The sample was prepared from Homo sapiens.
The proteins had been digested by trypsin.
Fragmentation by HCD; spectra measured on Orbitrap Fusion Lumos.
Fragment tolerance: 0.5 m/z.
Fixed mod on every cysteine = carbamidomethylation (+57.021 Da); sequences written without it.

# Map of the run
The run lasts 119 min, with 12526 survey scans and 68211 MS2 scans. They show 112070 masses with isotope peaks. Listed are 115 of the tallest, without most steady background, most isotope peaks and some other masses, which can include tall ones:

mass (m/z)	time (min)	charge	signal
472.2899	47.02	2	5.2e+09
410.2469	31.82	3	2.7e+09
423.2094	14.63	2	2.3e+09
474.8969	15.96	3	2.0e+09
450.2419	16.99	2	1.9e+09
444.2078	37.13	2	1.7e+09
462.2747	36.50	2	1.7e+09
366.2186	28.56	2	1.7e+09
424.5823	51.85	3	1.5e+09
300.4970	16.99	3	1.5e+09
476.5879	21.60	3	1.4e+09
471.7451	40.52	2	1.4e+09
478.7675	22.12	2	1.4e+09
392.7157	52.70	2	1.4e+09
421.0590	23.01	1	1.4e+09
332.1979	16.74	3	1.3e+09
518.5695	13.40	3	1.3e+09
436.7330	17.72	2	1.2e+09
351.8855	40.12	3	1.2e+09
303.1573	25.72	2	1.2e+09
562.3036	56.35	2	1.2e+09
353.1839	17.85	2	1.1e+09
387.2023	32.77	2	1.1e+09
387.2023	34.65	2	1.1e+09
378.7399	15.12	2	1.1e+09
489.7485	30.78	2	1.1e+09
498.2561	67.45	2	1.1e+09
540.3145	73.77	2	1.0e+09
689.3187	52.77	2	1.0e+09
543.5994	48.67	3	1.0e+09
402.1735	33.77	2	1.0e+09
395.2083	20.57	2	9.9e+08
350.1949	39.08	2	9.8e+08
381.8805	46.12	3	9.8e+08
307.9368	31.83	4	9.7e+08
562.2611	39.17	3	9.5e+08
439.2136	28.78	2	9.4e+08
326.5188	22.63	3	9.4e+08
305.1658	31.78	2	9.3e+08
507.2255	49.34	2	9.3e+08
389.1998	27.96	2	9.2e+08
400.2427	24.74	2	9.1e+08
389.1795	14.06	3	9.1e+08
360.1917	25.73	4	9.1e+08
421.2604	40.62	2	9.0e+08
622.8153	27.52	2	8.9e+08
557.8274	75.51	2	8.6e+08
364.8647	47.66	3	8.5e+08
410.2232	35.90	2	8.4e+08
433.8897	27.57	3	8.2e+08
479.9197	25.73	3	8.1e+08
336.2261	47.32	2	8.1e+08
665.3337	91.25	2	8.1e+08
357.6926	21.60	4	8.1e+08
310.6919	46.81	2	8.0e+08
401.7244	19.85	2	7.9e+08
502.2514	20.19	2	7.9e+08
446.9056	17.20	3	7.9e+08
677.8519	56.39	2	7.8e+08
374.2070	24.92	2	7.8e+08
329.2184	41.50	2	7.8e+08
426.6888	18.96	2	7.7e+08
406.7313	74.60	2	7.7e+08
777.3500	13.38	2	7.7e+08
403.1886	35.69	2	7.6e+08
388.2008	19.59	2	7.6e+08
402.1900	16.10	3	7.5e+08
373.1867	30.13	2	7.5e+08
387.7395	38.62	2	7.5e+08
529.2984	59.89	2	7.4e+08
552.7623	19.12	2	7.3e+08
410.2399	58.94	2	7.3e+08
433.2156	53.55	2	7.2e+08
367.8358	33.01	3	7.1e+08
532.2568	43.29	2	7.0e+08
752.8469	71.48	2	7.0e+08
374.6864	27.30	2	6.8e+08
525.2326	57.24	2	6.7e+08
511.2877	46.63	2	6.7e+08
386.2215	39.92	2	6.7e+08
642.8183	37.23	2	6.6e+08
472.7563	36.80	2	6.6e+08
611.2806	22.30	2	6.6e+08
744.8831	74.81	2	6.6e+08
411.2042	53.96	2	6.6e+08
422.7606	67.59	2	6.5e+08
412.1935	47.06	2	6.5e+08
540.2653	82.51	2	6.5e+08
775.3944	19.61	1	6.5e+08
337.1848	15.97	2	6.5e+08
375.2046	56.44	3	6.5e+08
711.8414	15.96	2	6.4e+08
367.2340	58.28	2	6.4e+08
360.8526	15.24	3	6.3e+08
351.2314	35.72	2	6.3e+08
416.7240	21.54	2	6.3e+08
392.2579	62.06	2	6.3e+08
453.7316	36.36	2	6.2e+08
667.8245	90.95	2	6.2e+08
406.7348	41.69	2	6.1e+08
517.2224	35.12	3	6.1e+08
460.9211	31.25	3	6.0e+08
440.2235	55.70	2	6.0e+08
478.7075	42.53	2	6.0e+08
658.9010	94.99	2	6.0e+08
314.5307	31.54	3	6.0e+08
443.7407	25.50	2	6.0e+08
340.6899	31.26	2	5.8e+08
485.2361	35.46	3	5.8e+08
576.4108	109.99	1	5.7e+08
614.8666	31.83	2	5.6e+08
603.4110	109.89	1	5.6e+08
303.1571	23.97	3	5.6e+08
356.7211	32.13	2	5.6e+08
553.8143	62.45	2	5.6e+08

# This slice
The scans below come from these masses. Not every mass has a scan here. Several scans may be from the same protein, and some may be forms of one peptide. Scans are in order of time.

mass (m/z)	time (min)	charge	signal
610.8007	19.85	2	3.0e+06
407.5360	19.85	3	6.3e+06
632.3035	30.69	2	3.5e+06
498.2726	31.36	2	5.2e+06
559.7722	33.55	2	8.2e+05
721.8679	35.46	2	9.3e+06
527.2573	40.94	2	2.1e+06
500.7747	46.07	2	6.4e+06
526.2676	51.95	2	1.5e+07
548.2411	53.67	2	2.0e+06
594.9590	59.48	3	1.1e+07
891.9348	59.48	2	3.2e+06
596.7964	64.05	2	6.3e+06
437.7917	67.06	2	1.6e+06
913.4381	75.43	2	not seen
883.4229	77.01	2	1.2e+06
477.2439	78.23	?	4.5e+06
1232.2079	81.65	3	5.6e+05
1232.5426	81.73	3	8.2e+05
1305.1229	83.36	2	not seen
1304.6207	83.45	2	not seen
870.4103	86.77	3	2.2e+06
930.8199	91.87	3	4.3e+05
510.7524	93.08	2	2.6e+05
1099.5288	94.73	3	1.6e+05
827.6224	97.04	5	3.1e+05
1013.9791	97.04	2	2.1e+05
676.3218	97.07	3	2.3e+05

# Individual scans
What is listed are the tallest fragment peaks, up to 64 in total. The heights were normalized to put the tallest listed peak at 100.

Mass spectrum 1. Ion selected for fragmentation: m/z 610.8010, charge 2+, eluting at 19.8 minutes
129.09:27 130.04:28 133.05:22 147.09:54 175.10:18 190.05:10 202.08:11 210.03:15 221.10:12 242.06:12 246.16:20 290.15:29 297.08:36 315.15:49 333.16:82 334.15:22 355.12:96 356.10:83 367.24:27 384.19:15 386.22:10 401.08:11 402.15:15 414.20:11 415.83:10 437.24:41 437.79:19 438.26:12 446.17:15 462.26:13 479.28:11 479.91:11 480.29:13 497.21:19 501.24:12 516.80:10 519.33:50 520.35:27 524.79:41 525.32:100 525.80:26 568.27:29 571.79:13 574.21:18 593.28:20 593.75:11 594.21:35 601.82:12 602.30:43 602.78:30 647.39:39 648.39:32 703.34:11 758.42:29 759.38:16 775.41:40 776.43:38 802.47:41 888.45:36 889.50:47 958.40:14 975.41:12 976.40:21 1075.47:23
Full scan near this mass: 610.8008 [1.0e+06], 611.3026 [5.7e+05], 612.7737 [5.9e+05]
Suggested sequence: GDCLQKGESVK
Chance of being right: 99%
Source protein: Cold shock domain-containing protein E1 (CSDE1, O75534)
Marked peaks:
- 129.09: y1-H2O
- 130.04: y1-NH3
- 147.09: y1
- 246.16: y2
- 333.16: y3 or b3
- 446.17: b4
- 462.26: y4
- 501.24: y5-H2O
- 519.33: y5
- 524.79: y9²⁺
- 574.21: b5
- 601.82: prec-H2O²⁺
- 602.78: prec-NH3²⁺
- 647.39: y6
- 758.42: y7-NH3
- 775.41: y7
- 888.45: y8
- 958.40: b9-NH3
- 975.41: b9

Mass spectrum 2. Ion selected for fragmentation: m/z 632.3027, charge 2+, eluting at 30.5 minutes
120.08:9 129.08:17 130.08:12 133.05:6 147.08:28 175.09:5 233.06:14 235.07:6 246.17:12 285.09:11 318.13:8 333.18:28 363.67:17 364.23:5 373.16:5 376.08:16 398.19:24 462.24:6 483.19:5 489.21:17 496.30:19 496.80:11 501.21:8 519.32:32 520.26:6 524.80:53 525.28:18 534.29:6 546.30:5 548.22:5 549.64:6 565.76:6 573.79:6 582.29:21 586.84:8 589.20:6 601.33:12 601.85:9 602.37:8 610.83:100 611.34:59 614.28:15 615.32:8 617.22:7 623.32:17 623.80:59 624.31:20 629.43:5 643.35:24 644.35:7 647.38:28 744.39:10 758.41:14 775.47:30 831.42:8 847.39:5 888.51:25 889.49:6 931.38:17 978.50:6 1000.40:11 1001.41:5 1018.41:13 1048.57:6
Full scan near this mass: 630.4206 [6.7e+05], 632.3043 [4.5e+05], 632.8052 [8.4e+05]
Compared with scan 1, this peptide measures about 43.00 Da heavier. Shared peaks include scan 1's y1, y2, y4, y5, y6, y7, y8 and y9²⁺. Shifted by that mass: that scan's b4 to 489.21, b5 to 617.22, b9 to 1018.41.
Suggested sequence: [Carbamyl]-GDCLQKGESVK
Chance of being right: 90%
Source protein: Cold shock domain-containing protein E1 (CSDE1, O75534)
Marked peaks:
- 129.08: y1-H2O
- 147.08: y1
- 246.17: y2
- 333.18: y3
- 373.16: b6²⁺
- 376.08: b3
- 462.24: y4
- 489.21: b4
- 501.21: y5-H2O
- 519.32: y5
- 520.26: y5 isotope
- 524.80: y9²⁺
- 582.29: y10²⁺
- 589.20: a5
- 617.22: b5
- 623.32: prec-H2O²⁺
- 629.43: y6-H2O
- 647.38: y6
- 758.41: y7-NH3
- 775.47: y7
- 888.51: y8
- 889.49: y8 isotope
- 931.38: b8
- 1000.40: b9-H2O
- 1018.41: b9
- 1048.57: y9

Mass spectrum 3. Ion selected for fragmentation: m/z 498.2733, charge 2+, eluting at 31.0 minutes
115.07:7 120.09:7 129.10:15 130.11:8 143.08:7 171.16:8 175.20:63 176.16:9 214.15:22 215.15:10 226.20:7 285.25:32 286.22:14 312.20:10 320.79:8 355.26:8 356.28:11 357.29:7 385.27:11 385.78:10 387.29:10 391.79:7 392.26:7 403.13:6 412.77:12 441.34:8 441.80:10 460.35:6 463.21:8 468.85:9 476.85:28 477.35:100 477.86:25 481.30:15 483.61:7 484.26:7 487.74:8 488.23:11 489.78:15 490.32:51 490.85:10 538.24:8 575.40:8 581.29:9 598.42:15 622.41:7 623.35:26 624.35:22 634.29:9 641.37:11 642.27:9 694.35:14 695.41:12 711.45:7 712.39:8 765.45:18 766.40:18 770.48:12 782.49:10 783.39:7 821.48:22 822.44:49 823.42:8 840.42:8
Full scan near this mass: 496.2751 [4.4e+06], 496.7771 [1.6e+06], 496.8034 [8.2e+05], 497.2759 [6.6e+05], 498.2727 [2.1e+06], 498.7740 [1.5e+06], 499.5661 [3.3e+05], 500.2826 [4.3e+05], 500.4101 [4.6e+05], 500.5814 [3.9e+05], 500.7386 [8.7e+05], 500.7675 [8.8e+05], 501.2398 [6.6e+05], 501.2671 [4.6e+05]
Suggested sequence: [Carbamyl]-AVAAPRPDR
Chance of being right: 90%
Source protein: Cold shock domain-containing protein E1 (CSDE1, O75534)
Marked peaks:
- 115.07: b1
- 175.20: y1
- 214.15: b2
- 285.25: b3
- 320.79: y5²⁺
- 356.28: b4
- 387.29: y3
- 391.79: y7²⁺
- 441.34: y8²⁺
- 622.41: y5-H2O
- 623.35: y5-NH3
- 711.45: y6
- 765.45: y7-NH3
- 782.49: y7
- 821.48: b8

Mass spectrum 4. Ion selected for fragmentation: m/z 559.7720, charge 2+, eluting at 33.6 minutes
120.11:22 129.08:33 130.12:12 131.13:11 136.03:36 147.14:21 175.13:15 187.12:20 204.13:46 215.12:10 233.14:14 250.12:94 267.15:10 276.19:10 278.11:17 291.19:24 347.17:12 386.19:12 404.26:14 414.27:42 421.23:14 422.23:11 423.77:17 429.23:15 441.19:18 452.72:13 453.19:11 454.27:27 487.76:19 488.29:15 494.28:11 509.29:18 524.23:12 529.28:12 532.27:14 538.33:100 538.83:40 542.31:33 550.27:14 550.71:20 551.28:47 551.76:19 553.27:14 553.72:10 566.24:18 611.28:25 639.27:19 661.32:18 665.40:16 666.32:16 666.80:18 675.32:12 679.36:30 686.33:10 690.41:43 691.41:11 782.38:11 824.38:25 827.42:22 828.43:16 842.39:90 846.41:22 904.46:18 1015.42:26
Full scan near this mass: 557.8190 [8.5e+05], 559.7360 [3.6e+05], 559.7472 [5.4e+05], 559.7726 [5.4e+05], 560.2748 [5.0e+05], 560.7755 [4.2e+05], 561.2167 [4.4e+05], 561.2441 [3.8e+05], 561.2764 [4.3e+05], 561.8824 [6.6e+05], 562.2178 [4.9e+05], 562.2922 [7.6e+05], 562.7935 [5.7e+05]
Suggested sequence: [Carbamyl]-TFHHVYSGK
Chance of being right: 80%
Source protein: Nucleolar RNA helicase 2 (DDX21, Q9NR30), if the peptide is right
Marked peaks:
- 120.11: imm. F
- 129.08: y1-H2O
- 136.03: imm. Y
- 147.14: y1
- 187.12: y2-NH3
- 204.13: y2
- 291.19: y3
- 414.27: y7²⁺
- 429.23: b3
- 454.27: y4
- 487.76: y8²⁺
- 550.71: prec-H2O²⁺
- 553.27: y5
- 566.24: b4
- 665.40: b5
- 690.41: y6
- 691.41: y6 isotope
- 827.42: y7

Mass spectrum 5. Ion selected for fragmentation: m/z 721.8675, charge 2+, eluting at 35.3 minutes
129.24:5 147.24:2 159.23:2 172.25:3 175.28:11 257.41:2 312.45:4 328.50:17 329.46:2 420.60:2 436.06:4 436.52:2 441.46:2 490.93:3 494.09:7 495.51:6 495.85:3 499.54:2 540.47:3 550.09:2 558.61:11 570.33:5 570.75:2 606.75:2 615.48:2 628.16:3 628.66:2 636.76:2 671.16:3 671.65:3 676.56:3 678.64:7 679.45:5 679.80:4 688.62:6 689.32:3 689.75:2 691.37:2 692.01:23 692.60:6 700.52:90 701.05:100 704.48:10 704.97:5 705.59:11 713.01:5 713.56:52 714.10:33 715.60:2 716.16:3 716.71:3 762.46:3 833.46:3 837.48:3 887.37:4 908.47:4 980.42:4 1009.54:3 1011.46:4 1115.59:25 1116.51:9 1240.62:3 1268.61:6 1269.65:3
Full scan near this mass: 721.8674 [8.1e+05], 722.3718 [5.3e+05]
Suggested sequence: [Carbamyl]-QRPGQQVATCVR
Chance of being right: 85%
Source protein: Cold shock domain-containing protein E1 (CSDE1, O75534)
Marked peaks:
- 172.25: b1
- 175.28: y1
- 328.50: b2
- 558.61: y10²⁺
- 705.59: y6
- 713.01: prec-H2O²⁺
- 833.46: y7
- 837.48: b7
- 908.47: b8
- 1009.54: b9
- 1115.59: y10
- 1116.51: y10 isotope
- 1240.62: a11
- 1268.61: b11
- 1269.65: b11 isotope

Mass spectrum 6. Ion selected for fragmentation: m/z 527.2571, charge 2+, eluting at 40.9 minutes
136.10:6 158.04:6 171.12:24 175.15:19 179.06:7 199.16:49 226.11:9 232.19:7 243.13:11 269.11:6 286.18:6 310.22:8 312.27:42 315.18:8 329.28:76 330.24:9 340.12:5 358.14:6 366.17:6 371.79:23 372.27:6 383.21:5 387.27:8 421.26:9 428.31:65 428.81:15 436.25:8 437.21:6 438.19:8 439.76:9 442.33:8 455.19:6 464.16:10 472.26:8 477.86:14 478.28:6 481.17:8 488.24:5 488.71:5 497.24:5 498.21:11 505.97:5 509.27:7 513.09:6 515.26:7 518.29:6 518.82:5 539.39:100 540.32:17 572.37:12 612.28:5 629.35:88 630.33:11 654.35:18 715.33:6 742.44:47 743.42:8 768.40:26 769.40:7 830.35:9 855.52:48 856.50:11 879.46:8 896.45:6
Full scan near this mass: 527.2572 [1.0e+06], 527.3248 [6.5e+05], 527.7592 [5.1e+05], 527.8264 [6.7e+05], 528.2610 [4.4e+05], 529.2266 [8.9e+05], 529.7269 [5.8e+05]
Suggested sequence: [Carbamyl]-NQNDPLPGR
Chance of being right: 85%
Source protein: Cold shock domain-containing protein E1 (CSDE1, O75534)
Marked peaks:
- 158.04: b1
- 175.15: y1
- 232.19: y2
- 269.11: b2-NH3
- 286.18: b2
- 329.28: y3
- 372.27: a3
- 383.21: b3-NH3
- 439.76: y8-H2O²⁺
- 442.33: y4
- 497.24: b4-H2O
- 498.21: b4-NH3
- 515.26: b4
- 518.29: prec-H2O²⁺
- 539.39: y5
- 540.32: y5 isotope
- 612.28: b5
- 654.35: y6
- 768.40: y7
- 769.40: y7 isotope
- 896.45: y8

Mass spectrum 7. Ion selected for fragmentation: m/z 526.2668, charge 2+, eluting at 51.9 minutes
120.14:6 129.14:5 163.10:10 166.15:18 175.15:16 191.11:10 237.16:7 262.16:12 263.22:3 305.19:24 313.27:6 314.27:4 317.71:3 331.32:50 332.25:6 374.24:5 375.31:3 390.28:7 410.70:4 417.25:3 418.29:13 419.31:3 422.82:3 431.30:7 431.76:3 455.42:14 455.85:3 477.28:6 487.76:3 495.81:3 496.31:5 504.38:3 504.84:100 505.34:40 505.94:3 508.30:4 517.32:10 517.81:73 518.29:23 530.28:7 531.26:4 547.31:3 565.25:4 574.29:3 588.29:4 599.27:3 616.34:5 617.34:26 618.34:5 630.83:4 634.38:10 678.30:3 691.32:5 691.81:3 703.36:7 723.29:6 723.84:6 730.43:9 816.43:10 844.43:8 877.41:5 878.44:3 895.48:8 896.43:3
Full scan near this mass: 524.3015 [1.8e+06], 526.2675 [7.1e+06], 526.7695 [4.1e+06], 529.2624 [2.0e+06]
Suggested sequence: [Carbamyl]-FNISTDRR
Chance of being right: 90%
Source protein: Cold shock domain-containing protein E1 (CSDE1, O75534)
Marked peaks:
- 120.14: imm. F
- 163.10: a1
- 175.15: y1
- 191.11: b1
- 305.19: b2
- 313.27: y2-H2O
- 317.71: y5²⁺
- 331.32: y2
- 374.24: y6²⁺
- 390.28: a3
- 418.29: b3
- 419.31: b3 isotope
- 477.28: a4
- 505.34: b4
- 517.32: prec-H2O²⁺
- 530.28: y4-NH3
- 547.31: y4
- 588.29: b5-H2O
- 616.34: y5-H2O
- 617.34: y5-NH3
- 618.34: y5-NH3 isotope
- 634.38: y5
- 703.36: b6-H2O
- 730.43: y6-NH3
- 877.41: b7
- 878.44: b7 isotope

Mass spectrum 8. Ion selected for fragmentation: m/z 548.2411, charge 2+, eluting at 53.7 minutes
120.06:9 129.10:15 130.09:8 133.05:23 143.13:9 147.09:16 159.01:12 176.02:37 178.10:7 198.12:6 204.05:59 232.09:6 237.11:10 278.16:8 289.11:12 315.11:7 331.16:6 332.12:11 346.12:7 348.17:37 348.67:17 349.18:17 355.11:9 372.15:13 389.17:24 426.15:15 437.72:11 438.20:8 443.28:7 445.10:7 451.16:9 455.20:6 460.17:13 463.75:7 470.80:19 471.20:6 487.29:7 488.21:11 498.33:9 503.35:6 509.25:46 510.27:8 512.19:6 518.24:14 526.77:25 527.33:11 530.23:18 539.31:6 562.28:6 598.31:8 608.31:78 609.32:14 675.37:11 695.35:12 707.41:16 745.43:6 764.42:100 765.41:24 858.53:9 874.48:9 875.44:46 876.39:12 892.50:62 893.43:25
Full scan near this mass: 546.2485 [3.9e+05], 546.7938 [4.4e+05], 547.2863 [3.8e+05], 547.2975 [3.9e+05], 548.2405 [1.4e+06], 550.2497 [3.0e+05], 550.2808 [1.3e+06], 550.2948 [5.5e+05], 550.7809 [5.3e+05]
Suggested sequence: [Carbamyl]-CQGVVCAMK
Chance of being right: 90%
Source protein: Cold shock domain-containing protein E1 (CSDE1, O75534)
Marked peaks:
- 129.10: y1-H2O
- 147.09: y1
- 176.02: a1
- 204.05: b1
- 278.16: y2
- 315.11: b2-NH3
- 331.16: y3-H2O
- 332.12: b2
- 349.18: y3
- 372.15: b3-NH3
- 389.17: b3
- 471.20: b4-NH3
- 488.21: b4
- 509.25: y4
- 510.27: y4 isotope
- 539.31: prec-H2O²⁺
- 608.31: y5
- 609.32: y5 isotope
- 707.41: y6
- 764.42: y7
- 765.41: y7 isotope
- 875.44: y8-NH3
- 876.39: y8-NH3 isotope
- 892.50: y8
- 893.43: y8 isotope

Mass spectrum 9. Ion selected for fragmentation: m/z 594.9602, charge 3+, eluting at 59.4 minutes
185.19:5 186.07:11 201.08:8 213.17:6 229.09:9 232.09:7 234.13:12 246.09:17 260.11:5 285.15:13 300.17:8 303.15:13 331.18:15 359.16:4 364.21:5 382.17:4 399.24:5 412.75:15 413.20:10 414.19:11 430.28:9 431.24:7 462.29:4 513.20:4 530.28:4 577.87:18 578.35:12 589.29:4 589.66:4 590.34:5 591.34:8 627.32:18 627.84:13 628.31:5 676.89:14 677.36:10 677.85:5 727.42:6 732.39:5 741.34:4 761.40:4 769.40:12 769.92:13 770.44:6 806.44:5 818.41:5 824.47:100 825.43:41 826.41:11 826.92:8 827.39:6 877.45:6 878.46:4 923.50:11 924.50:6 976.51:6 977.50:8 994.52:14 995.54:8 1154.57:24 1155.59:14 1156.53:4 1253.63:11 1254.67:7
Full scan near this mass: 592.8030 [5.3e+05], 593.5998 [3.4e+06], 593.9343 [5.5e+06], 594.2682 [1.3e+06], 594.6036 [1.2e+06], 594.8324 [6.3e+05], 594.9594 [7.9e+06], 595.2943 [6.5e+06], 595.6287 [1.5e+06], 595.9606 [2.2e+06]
Suggested sequence: MNGQVVCAVPHNLESK
Chance of being right: 99%
Source protein: Cold shock domain-containing protein E1 (CSDE1, O75534)
Marked peaks:
- 229.09: b2-NH3
- 234.13: y2
- 246.09: b2
- 285.15: b3-H2O
- 303.15: b3
- 364.21: y6²⁺
- 412.75: y7²⁺ or y11-H2O³⁺
- 414.19: b4-NH3
- 462.29: y8²⁺
- 513.20: b5-NH3
- 530.28: b5
- 577.87: y10²⁺
- 590.34: y5
- 627.32: y11²⁺
- 676.89: y12²⁺
- 727.42: y6
- 741.34: y13²⁺
- 769.40: y14²⁺
- 806.44: y7-H2O
- 824.47: y7
- 825.43: y7 isotope
- 923.50: y8
- 924.50: y8 isotope
- 976.51: y9-H2O
- 977.50: y9-NH3
- 994.52: y9
- 995.54: y9 isotope
- 1154.57: y10
- 1155.59: y10 isotope
- 1253.63: y11
- 1254.67: y11 isotope

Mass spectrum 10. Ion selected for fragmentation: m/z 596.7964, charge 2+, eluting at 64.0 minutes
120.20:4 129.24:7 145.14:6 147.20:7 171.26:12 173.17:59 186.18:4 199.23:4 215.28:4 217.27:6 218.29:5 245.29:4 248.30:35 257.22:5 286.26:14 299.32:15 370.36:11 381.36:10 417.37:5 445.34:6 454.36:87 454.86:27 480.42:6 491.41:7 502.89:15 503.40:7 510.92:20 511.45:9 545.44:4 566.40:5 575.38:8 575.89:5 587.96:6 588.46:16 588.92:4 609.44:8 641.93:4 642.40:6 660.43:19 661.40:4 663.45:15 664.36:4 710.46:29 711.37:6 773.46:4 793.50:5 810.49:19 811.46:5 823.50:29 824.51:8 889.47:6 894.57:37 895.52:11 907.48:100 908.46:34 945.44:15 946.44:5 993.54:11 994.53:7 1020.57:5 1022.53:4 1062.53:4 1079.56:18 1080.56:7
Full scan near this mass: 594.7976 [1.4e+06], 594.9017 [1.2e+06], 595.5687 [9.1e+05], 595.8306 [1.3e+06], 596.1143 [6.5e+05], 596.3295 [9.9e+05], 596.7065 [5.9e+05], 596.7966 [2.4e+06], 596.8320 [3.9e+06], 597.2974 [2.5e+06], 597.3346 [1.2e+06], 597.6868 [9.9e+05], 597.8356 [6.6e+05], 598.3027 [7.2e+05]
Suggested sequence: [Carbamyl]-ELPFGDKDTK
Chance of being right: 90%
Source protein: Cold shock domain-containing protein E1 (CSDE1, O75534)
Marked peaks:
- 120.20: imm. F
- 129.24: y1-H2O
- 145.14: a1
- 147.20: y1
- 173.17: b1
- 248.30: y2
- 286.26: b2
- 454.36: y8²⁺
- 491.41: y4
- 510.92: y9²⁺
- 587.96: prec-H2O²⁺
- 663.45: y6
- 664.36: y6 isotope
- 793.50: y7-NH3
- 810.49: y7
- 811.46: y7 isotope
- 889.47: y8-H2O
- 907.48: y8
- 908.46: y8 isotope
- 945.44: b8
- 946.44: b8 isotope
- 1020.57: y9

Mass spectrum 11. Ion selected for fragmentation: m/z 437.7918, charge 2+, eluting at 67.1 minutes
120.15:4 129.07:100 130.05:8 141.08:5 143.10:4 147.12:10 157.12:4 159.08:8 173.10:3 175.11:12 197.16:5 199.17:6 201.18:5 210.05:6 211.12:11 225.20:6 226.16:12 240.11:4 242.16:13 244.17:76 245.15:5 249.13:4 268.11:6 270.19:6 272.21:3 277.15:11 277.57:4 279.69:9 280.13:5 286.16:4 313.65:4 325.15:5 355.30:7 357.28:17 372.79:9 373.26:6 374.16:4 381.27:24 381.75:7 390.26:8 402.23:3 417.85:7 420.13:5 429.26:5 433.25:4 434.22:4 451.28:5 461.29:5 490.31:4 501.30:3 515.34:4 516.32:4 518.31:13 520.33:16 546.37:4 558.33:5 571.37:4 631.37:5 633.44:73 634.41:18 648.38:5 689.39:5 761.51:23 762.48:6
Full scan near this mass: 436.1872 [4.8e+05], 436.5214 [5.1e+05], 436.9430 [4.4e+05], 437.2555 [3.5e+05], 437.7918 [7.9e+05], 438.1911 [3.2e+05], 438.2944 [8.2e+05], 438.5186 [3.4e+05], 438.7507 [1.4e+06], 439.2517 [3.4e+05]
Suggested sequence: LKLYLPK
Chance of being right: 99%
Source protein: Staphylococcal nuclease domain-containing protein 1 (SND1, Q7KZF4)
Marked peaks:
- 129.07: y1-H2O
- 147.12: y1
- 225.20: b2-NH3
- 226.16: y2-H2O
- 242.16: b2
- 244.17: y2
- 355.30: b3
- 357.28: y3
- 381.27: y6²⁺
- 490.31: a4
- 501.30: b4-NH3
- 518.31: b4
- 520.33: y4
- 631.37: b5
- 633.44: y5
- 634.41: y5 isotope
- 761.51: y6
- 762.48: y6 isotope

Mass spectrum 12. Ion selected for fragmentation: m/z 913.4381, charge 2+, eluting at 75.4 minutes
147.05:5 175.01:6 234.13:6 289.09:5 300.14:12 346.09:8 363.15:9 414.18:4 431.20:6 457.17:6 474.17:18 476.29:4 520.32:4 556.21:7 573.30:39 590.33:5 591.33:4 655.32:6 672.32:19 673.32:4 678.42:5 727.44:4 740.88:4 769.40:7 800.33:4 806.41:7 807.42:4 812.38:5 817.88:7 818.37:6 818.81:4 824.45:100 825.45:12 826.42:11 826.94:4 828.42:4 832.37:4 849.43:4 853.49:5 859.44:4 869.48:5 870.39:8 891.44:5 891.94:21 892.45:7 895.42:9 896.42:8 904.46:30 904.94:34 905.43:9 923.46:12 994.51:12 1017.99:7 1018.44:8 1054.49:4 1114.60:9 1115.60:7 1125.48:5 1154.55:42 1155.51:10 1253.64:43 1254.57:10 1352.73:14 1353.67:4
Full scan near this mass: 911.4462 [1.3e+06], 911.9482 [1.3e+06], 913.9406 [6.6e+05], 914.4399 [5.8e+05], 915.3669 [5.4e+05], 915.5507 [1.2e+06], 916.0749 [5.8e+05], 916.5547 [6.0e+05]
Relative to scan 9, this peptide measures about 43.00 Da heavier. Recurring here: that scan's y6, y7, y8, y9, y10, y11, y13²⁺ and y14²⁺. Moved by the same mass: scan 9's b2 to 289.09, b3 to 346.09, b5 to 573.30.
Suggested sequence: [Carbamyl]-MNGQVVCAVPHNLESK
Chance of being right: 90%
Source protein: Cold shock domain-containing protein E1 (CSDE1, O75534)
Marked peaks:
- 175.01: b1
- 234.13: y2
- 289.09: b2
- 346.09: b3
- 363.15: y3
- 457.17: b4-NH3
- 474.17: b4
- 476.29: y4
- 556.21: b5-NH3
- 573.30: b5
- 590.33: y5
- 655.32: b6-NH3
- 672.32: b6
- 673.32: b6 isotope
- 727.44: y6
- 740.88: y13²⁺
- 769.40: y14²⁺
- 806.41: y7-H2O
- 824.45: y7
- 825.45: y7 isotope
- 832.37: b7
- 904.46: prec-H2O²⁺
- 923.46: y8
- 994.51: y9
- 1154.55: y10
- 1155.51: y10 isotope
- 1253.64: y11
- 1254.57: y11 isotope
- 1352.73: y12
- 1353.67: y12 isotope

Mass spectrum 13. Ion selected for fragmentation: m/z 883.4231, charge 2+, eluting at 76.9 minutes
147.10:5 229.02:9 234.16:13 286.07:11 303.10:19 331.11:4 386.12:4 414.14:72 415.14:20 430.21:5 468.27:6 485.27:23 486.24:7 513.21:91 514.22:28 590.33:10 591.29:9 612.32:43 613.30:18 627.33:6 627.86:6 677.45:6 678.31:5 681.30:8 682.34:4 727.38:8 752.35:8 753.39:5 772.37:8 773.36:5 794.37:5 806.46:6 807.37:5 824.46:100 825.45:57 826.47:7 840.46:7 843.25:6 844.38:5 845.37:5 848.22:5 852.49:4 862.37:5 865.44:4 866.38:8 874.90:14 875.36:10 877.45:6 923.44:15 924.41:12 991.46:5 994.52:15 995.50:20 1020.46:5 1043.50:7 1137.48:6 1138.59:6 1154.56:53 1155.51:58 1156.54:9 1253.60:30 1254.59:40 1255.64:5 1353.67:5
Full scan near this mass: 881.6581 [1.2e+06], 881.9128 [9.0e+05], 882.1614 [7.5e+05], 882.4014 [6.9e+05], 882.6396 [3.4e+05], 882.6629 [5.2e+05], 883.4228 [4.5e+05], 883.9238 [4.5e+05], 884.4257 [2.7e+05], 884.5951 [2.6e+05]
Suggested sequence: MNGQ[Ammonia-loss]VVCAVPHNLESK
Chance of being right: 45%
Close rivals: MN[Ammonia-loss]GQVVCAVPHNLESK (30%)
Source protein: Cold shock domain-containing protein E1 (CSDE1, O75534), if the peptide is right
Marked peaks (top candidate):
- 147.10: y1
- 229.02: b2-NH3
- 234.16: y2
- 286.07: b3-NH3
- 303.10: b3
- 386.12: a4
- 414.14: b4
- 415.14: b4 isotope
- 485.27: a5
- 513.21: b5
- 514.22: b5 isotope
- 590.33: y5
- 612.32: b6
- 613.30: b6 isotope
- 627.33: y11²⁺
- 727.38: y6
- 772.37: b7
- 773.36: b7 isotope
- 806.46: y7-H2O
- 824.46: y7
- 825.45: y7 isotope
- 843.25: b8
- 923.44: y8
- 994.52: y9
- 1137.48: y10-NH3
- 1154.56: y10
- 1253.60: y11

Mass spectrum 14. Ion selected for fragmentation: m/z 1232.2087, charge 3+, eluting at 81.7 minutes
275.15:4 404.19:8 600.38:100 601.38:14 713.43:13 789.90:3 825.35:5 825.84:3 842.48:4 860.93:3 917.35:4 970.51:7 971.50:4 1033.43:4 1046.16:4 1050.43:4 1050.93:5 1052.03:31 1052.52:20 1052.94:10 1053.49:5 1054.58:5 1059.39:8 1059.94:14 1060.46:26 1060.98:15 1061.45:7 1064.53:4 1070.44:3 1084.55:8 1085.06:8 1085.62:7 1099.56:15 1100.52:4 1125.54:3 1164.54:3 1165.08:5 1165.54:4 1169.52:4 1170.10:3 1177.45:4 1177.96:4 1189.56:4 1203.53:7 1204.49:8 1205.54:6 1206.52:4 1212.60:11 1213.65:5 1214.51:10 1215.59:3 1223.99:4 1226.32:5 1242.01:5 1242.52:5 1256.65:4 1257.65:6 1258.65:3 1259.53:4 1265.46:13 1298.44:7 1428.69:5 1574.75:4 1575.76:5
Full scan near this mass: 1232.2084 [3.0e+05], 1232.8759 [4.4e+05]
Suggested sequence: NGFPHPEPDCNPSEAASEESNSEIEQEIPVEQK
Chance of being right: 90%
Source protein: Nucleolar RNA helicase 2 (DDX21, Q9NR30)
Marked peaks:
- 275.15: y2
- 404.19: y3
- 600.38: y5
- 601.38: y5 isotope
- 713.43: y6
- 789.90: b14²⁺
- 842.48: y7
- 860.93: b16²⁺
- 970.51: y8
- 971.50: y8 isotope
- 1033.43: b19²⁺
- 1099.56: y9
- 1100.52: y9 isotope
- 1177.45: b22²⁺
- 1212.60: y10
- 1213.65: y10 isotope
- 1242.01: b23²⁺
- 1265.46: b11
- 1298.44: b24²⁺
- 1428.69: y12

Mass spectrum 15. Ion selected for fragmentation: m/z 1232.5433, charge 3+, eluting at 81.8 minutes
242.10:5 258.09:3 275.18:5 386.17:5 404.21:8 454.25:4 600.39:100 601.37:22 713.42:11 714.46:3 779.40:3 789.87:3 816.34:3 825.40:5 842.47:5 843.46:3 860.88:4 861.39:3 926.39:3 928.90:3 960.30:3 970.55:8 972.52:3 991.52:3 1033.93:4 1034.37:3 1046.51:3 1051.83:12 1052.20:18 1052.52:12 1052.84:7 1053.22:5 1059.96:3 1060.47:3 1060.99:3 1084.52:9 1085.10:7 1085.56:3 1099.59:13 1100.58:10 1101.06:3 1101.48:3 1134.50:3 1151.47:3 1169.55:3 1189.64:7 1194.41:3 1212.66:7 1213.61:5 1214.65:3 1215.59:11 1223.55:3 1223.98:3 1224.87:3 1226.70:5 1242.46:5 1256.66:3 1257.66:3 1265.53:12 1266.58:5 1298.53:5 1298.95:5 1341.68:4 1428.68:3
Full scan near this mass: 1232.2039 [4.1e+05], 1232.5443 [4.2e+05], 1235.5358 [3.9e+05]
Suggested sequence: NGFPHPEPDCNPSEAASEESNSEIEQEIPVEQK with an M+1 precursor
Chance of being right: 90%
Source protein: Nucleolar RNA helicase 2 (DDX21, Q9NR30)
Marked peaks:
- 275.18: y2
- 386.17: y3-H2O
- 404.21: y3
- 600.39: y5
- 601.37: y5 isotope
- 713.42: y6
- 714.46: y6 isotope
- 779.40: b7
- 789.87: b14²⁺
- 842.47: y7
- 843.46: y7 isotope
- 860.88: b16²⁺
- 970.55: y8
- 991.52: b9
- 1099.59: y9
- 1100.58: y9 isotope
- 1151.47: b10
- 1212.66: y10
- 1213.61: y10 isotope
- 1215.59: y22²⁺
- 1265.53: b11
- 1266.58: b11 isotope
- 1298.53: b24²⁺
- 1341.68: y11
- 1428.68: y12

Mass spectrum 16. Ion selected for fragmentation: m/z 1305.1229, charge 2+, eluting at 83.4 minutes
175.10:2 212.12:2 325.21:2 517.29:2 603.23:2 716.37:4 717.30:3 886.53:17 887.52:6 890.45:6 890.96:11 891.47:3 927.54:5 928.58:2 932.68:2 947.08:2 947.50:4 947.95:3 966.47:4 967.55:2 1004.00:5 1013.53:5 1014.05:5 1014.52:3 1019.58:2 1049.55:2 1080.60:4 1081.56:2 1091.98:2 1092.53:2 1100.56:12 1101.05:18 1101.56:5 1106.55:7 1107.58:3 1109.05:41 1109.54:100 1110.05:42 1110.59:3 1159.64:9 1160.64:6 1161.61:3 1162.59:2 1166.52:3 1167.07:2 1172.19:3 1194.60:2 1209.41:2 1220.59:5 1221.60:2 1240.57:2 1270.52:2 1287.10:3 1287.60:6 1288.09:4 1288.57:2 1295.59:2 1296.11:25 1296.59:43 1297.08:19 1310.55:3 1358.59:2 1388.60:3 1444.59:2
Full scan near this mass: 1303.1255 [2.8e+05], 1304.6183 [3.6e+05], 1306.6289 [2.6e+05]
Suggested sequence: [Carbamyl]-SFDPNLLHNNGHNGYPNGTSAALR
Chance of being right: 80%
Source protein: Cold shock domain-containing protein E1 (CSDE1, O75534), if the peptide is right
Marked peaks:
- 175.10: y1
- 517.29: y5
- 886.53: y9
- 887.52: y9 isotope
- 890.45: y17²⁺
- 947.08: y18²⁺
- 1049.55: y10
- 1106.55: y11
- 1107.58: y11 isotope
- 1109.54: y21²⁺
- 1166.52: y22²⁺
- 1220.59: y12
- 1221.60: y12 isotope
- 1296.59: prec-H2O²⁺

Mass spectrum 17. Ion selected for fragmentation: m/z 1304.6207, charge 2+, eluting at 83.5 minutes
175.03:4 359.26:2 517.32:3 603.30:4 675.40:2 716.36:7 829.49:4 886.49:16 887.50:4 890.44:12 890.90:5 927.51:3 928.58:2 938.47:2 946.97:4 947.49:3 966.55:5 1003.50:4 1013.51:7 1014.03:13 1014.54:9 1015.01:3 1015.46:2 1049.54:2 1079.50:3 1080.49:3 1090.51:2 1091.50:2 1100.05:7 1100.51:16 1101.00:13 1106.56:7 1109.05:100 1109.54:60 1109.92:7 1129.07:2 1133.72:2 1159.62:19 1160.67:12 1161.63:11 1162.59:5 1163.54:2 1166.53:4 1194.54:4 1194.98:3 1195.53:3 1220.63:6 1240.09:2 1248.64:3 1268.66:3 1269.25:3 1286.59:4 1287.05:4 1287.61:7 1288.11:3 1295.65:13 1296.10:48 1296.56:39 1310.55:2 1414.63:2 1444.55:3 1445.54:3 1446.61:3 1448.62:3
Suggested sequence: [Acetyl]-SFDPNLLHNNGHNGYPNGTSAALR
Chance of being right: 99%
Source protein: Cold shock domain-containing protein E1 (CSDE1, O75534)
Marked peaks:
- 175.03: y1
- 359.26: y3
- 517.32: y5
- 603.30: b5
- 675.40: y7
- 716.36: b6
- 829.49: b7
- 886.49: y9
- 887.50: y9 isotope
- 890.44: y17²⁺
- 938.47: a8
- 946.97: y18²⁺
- 966.55: b8
- 1003.50: y19²⁺
- 1049.54: y10
- 1080.49: b9
- 1100.51: y21-H2O²⁺ or y21-NH3²⁺
- 1106.56: y11
- 1109.05: y21²⁺
- 1166.53: a10
- 1194.54: b10
- 1220.63: y12
- 1296.10: prec-H2O²⁺
- 1296.56: prec-NH3²⁺
- 1414.63: y14

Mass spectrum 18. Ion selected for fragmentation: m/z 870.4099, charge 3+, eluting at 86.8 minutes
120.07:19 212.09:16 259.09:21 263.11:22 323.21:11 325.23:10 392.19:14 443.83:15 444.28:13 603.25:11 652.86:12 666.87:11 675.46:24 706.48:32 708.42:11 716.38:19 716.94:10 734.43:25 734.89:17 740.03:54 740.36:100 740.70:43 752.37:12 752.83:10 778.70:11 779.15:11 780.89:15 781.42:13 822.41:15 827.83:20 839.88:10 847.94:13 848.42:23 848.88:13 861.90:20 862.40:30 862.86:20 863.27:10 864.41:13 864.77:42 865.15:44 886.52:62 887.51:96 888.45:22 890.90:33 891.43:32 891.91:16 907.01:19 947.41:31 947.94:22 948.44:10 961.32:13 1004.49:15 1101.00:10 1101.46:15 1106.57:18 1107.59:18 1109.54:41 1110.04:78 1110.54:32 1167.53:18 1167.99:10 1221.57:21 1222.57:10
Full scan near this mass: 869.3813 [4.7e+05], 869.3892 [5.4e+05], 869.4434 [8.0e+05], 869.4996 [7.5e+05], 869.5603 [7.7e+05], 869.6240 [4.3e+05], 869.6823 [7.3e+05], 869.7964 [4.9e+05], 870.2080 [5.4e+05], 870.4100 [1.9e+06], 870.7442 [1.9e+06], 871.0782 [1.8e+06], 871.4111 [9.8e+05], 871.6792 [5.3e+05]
Suggested sequence: [Carbamyl]-SFDPNLLHNNGHNGYPNGTSAALR
Chance of being right: 30%
Source protein: Cold shock domain-containing protein E1 (CSDE1, O75534), if the peptide is right
Marked peaks:
- 120.07: imm. F
- 443.83: y9²⁺
- 675.46: y7
- 740.03: y21³⁺
- 752.37: b13²⁺
- 780.89: b14²⁺
- 862.40: b15²⁺
- 864.77: prec-H2O³⁺
- 886.52: y9
- 890.90: y17²⁺
- 947.41: y18²⁺
- 1106.57: y11
- 1109.54: y21²⁺
- 1167.53: a10

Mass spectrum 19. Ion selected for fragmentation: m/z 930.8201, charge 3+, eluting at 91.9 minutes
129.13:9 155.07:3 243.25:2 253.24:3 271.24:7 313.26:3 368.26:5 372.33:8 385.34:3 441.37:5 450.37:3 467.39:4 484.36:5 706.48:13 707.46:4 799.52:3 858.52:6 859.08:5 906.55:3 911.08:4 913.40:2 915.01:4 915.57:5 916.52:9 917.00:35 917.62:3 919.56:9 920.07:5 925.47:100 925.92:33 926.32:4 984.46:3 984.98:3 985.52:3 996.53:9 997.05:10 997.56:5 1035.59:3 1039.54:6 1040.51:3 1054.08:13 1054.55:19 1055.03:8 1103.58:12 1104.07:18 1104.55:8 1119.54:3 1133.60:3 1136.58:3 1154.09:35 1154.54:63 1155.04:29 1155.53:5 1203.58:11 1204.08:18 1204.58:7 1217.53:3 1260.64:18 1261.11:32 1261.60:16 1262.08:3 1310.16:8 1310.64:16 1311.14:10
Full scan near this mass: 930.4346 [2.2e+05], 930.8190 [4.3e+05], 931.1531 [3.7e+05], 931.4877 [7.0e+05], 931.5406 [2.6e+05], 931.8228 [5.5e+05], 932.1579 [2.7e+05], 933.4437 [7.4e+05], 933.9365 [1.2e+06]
Suggested sequence: K[Carbamyl]VNVTVDYIRPASPATETVPAFSER
Chance of being right: 75%
Close rivals: [Carbamyl]-KVNVTVDYIRPASPATETVPAFSER (15%)
Source protein: Staphylococcal nuclease domain-containing protein 1 (SND1, Q7KZF4)
Marked peaks (top candidate):
- 253.24: b2-H2O
- 271.24: b2
- 368.26: b3-NH3
- 385.34: b3
- 484.36: b4
- 706.48: y6
- 707.46: y6 isotope
- 799.52: b7
- 858.52: y16²⁺
- 906.55: y8
- 915.01: y17²⁺
- 996.53: y18²⁺
- 1035.59: y9
- 1054.08: y19²⁺
- 1103.58: y20²⁺
- 1119.54: y10-NH3
- 1136.58: y10
- 1154.54: y21²⁺
- 1204.08: y22²⁺
- 1261.11: y23²⁺
- 1310.16: y24²⁺

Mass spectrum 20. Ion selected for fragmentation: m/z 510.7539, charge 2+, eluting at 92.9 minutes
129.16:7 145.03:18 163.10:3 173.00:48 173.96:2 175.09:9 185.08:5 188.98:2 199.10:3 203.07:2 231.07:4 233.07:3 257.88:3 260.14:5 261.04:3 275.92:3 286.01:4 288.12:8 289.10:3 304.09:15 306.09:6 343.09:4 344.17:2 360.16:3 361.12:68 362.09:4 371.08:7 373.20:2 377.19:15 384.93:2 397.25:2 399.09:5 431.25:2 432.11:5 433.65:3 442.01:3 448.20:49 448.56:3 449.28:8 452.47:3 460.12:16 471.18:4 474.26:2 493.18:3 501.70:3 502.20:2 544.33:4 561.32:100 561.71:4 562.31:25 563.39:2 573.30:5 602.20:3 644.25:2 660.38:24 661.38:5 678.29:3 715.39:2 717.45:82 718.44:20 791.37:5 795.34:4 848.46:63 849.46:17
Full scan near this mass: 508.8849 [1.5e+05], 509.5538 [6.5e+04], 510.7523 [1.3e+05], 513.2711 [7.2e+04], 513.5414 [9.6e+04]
Suggested sequence: [Carbamyl]-EMGVIAAMR
Chance of being right: 90%
Source protein: Cold shock domain-containing protein E1 (CSDE1, O75534)
Marked peaks:
- 145.03: a1
- 173.00: b1
- 175.09: y1
- 286.01: b2-H2O
- 288.12: y2-H2O
- 304.09: b2
- 306.09: y2
- 343.09: b3-H2O
- 360.16: y3-NH3
- 361.12: b3
- 362.09: b3 isotope
- 377.19: y3
- 431.25: y4-NH3
- 448.20: y4
- 460.12: b4
- 544.33: y5-NH3
- 561.32: y5
- 573.30: b5
- 644.25: b6
- 660.38: y6
- 661.38: y6 isotope
- 715.39: b7
- 717.45: y7
- 718.44: y7 isotope
- 848.46: y8
- 849.46: y8 isotope

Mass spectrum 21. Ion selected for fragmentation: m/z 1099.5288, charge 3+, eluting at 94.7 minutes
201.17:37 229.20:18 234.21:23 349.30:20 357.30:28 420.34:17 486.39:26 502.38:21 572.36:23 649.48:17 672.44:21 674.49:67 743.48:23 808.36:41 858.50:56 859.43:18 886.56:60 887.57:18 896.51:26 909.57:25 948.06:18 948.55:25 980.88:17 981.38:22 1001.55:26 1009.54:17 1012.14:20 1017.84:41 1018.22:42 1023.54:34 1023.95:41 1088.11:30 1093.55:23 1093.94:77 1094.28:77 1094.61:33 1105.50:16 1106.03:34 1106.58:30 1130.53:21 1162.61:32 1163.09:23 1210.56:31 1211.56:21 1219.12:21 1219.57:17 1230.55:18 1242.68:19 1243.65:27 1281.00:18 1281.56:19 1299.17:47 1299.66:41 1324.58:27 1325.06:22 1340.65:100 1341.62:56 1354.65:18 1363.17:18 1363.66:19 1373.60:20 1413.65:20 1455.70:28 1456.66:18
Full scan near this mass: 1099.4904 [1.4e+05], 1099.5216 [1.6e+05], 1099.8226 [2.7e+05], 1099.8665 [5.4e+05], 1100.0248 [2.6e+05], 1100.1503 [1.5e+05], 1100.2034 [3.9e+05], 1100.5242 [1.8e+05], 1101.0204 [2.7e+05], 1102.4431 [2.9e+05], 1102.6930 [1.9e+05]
Suggested sequence: DIQNTQCLLN[Deamidated]VEHLSAGCPHVTLQFADSK
Chance of being right: 80%
Source protein: Staphylococcal nuclease domain-containing protein 1 (SND1, Q7KZF4), if the peptide is right
Marked peaks:
- 201.17: a2
- 229.20: b2
- 234.21: y2
- 349.30: y3
- 357.30: b3
- 420.34: y4
- 572.36: b5
- 808.36: y7
- 909.57: y8
- 948.06: b17²⁺
- 980.88: y26³⁺
- 1023.54: y27³⁺
- 1093.94: prec-H2O³⁺
- 1106.03: y20²⁺
- 1162.61: y21²⁺
- 1219.12: y22²⁺
- 1242.68: y11
- 1299.17: y23²⁺
- 1363.17: y24²⁺
- 1413.65: y25²⁺

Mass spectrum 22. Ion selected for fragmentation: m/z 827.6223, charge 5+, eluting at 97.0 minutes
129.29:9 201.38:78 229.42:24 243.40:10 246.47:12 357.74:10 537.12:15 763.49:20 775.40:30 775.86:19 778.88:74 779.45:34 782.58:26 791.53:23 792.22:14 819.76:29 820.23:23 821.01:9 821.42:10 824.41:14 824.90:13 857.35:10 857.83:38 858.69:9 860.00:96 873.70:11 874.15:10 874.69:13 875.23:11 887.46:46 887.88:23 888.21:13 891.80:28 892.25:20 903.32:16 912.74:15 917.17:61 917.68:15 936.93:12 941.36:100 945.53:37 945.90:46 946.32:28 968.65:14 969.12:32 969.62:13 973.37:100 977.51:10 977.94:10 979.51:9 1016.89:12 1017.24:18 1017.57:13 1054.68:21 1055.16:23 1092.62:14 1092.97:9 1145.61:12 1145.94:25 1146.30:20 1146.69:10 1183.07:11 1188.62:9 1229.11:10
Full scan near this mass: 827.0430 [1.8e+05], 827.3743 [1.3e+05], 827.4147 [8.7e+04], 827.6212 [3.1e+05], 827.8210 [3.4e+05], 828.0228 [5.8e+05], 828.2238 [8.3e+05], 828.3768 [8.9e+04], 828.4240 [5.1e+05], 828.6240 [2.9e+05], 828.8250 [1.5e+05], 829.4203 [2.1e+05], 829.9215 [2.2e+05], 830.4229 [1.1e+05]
Suggested sequence: DIQNTQCLLNVEHLSAGCPHVTLQFADSKGDVGLGLVK
Chance of being right: 90%
Source protein: Staphylococcal nuclease domain-containing protein 1 (SND1, Q7KZF4)
Marked peaks:
- 129.29: y1-H2O
- 201.38: a2
- 246.47: y2
- 537.12: y11²⁺
- 782.58: y8-H2O
- 819.76: y24³⁺
- 857.83: y9
- 858.69: y9 isotope
- 874.69: y17²⁺ or b15-H2O²⁺
- 945.90: y27³⁺
- 968.65: y10-NH3
- 973.37: b8
- 1017.24: y29³⁺
- 1054.68: y11-H2O or y30³⁺
- 1092.62: y31³⁺
- 1145.94: y32³⁺
- 1188.62: y33³⁺
- 1229.11: y24²⁺

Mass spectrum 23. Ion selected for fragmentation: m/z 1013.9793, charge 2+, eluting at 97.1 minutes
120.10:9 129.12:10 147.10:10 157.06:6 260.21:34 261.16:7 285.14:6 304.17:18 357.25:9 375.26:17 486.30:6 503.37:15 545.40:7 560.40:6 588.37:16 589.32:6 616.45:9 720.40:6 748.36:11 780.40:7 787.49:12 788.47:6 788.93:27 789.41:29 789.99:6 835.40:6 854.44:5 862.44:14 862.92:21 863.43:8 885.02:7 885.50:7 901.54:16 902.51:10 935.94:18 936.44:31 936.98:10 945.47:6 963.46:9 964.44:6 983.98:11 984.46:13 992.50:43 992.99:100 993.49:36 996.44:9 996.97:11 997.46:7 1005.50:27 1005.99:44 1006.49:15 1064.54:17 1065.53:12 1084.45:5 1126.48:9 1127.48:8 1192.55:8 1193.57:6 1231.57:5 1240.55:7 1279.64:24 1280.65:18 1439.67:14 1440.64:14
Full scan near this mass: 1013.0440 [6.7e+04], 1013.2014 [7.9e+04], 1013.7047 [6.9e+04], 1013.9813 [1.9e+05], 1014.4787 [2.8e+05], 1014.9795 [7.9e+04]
Suggested sequence: [Carbamyl]-LFFHCSQYNGNLQDLK
Chance of being right: 85%
Source protein: Cold shock domain-containing protein E1 (CSDE1, O75534)
Marked peaks:
- 120.10: imm. F
- 129.12: a1 or y1-H2O
- 147.10: y1
- 157.06: b1
- 260.21: y2
- 304.17: b2
- 357.25: y3-H2O
- 375.26: y3
- 486.30: y4-NH3
- 503.37: y4
- 560.40: a4
- 588.37: b4
- 589.32: b4 isotope
- 616.45: y5
- 748.36: b5
- 787.49: y7
- 788.47: y7 isotope
- 788.93: y13²⁺
- 835.40: b6
- 862.44: y14²⁺
- 901.54: y8
- 902.51: y8 isotope
- 935.94: y15²⁺
- 945.47: b7-H2O
- 963.46: b7
- 964.44: b7 isotope
- 1064.54: y9
- 1065.53: y9 isotope
- 1126.48: b8
- 1192.55: y10
- 1193.57: y10 isotope
- 1240.55: b9
- 1279.64: y11
- 1280.65: y11 isotope
- 1439.67: y12
- 1440.64: y12 isotope

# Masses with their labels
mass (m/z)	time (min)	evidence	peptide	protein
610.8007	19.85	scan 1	GDCLQKGESVK	CSDE1
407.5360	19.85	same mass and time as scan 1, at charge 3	GDCLQKGESVK	CSDE1
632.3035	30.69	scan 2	[Carbamyl]-GDCLQKGESVK	CSDE1
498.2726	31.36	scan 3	[Carbamyl]-AVAAPRPDR	CSDE1
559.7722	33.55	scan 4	[Carbamyl]-TFHHVYSGK (uncertain)	DDX21, if the peptide is right
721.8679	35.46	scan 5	[Carbamyl]-QRPGQQVATCVR	CSDE1
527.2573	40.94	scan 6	[Carbamyl]-NQNDPLPGR	CSDE1
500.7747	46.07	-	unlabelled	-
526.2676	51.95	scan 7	[Carbamyl]-FNISTDRR	CSDE1
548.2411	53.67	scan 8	[Carbamyl]-CQGVVCAMK	CSDE1
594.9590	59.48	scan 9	MNGQVVCAVPHNLESK	CSDE1
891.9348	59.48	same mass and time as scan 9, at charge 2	MNGQVVCAVPHNLESK	CSDE1
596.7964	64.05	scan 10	[Carbamyl]-ELPFGDKDTK	CSDE1
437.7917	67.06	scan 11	LKLYLPK	SND1
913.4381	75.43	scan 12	[Carbamyl]-MNGQVVCAVPHNLESK	CSDE1
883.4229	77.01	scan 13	MNGQ[Ammonia-loss]VVCAVPHNLESK (only a guess)	CSDE1, if the peptide is right
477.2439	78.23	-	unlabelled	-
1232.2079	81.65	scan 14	NGFPHPEPDCNPSEAASEESNSEIEQEIPVEQK	DDX21
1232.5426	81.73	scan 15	NGFPHPEPDCNPSEAASEESNSEIEQEIPVEQK with an M+1 precursor	DDX21
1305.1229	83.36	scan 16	[Carbamyl]-SFDPNLLHNNGHNGYPNGTSAALR (uncertain)	CSDE1, if the peptide is right
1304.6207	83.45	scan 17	[Acetyl]-SFDPNLLHNNGHNGYPNGTSAALR	CSDE1
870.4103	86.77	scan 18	[Carbamyl]-SFDPNLLHNNGHNGYPNGTSAALR (only a guess)	CSDE1, if the peptide is right
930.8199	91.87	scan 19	K[Carbamyl]VNVTVDYIRPASPATETVPAFSER (site uncertain)	SND1
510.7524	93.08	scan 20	[Carbamyl]-EMGVIAAMR	CSDE1
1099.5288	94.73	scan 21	DIQNTQCLLN[Deamidated]VEHLSAGCPHVTLQFADSK (uncertain)	SND1, if the peptide is right
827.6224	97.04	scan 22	DIQNTQCLLNVEHLSAGCPHVTLQFADSKGDVGLGLVK	SND1
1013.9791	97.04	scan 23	[Carbamyl]-LFFHCSQYNGNLQDLK	CSDE1
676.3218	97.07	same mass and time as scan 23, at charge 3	[Carbamyl]-LFFHCSQYNGNLQDLK	CSDE1

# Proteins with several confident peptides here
- Scans 1, 2, 3, 5, 6, 7, 8, 9, 10, 12, 17, 20 and 23: 11 peptides of Cold shock domain-containing protein E1 (CSDE1, O75534). These scans cover residues 2-25, 49-64, 100-115, 186-194, 278-286, 296-305, 318-325, 349-357, 497-508, 643-653 and 744-752 of its 798 residues. Scans 13, 16 and 18 may belong here too.
- Scans 11, 19 and 22: 3 peptides of Staphylococcal nuclease domain-containing protein 1 (SND1, Q7KZF4). These scans cover residues 414-438, 540-546 and 820-857 of its 910 residues. Scan 21 may belong here too.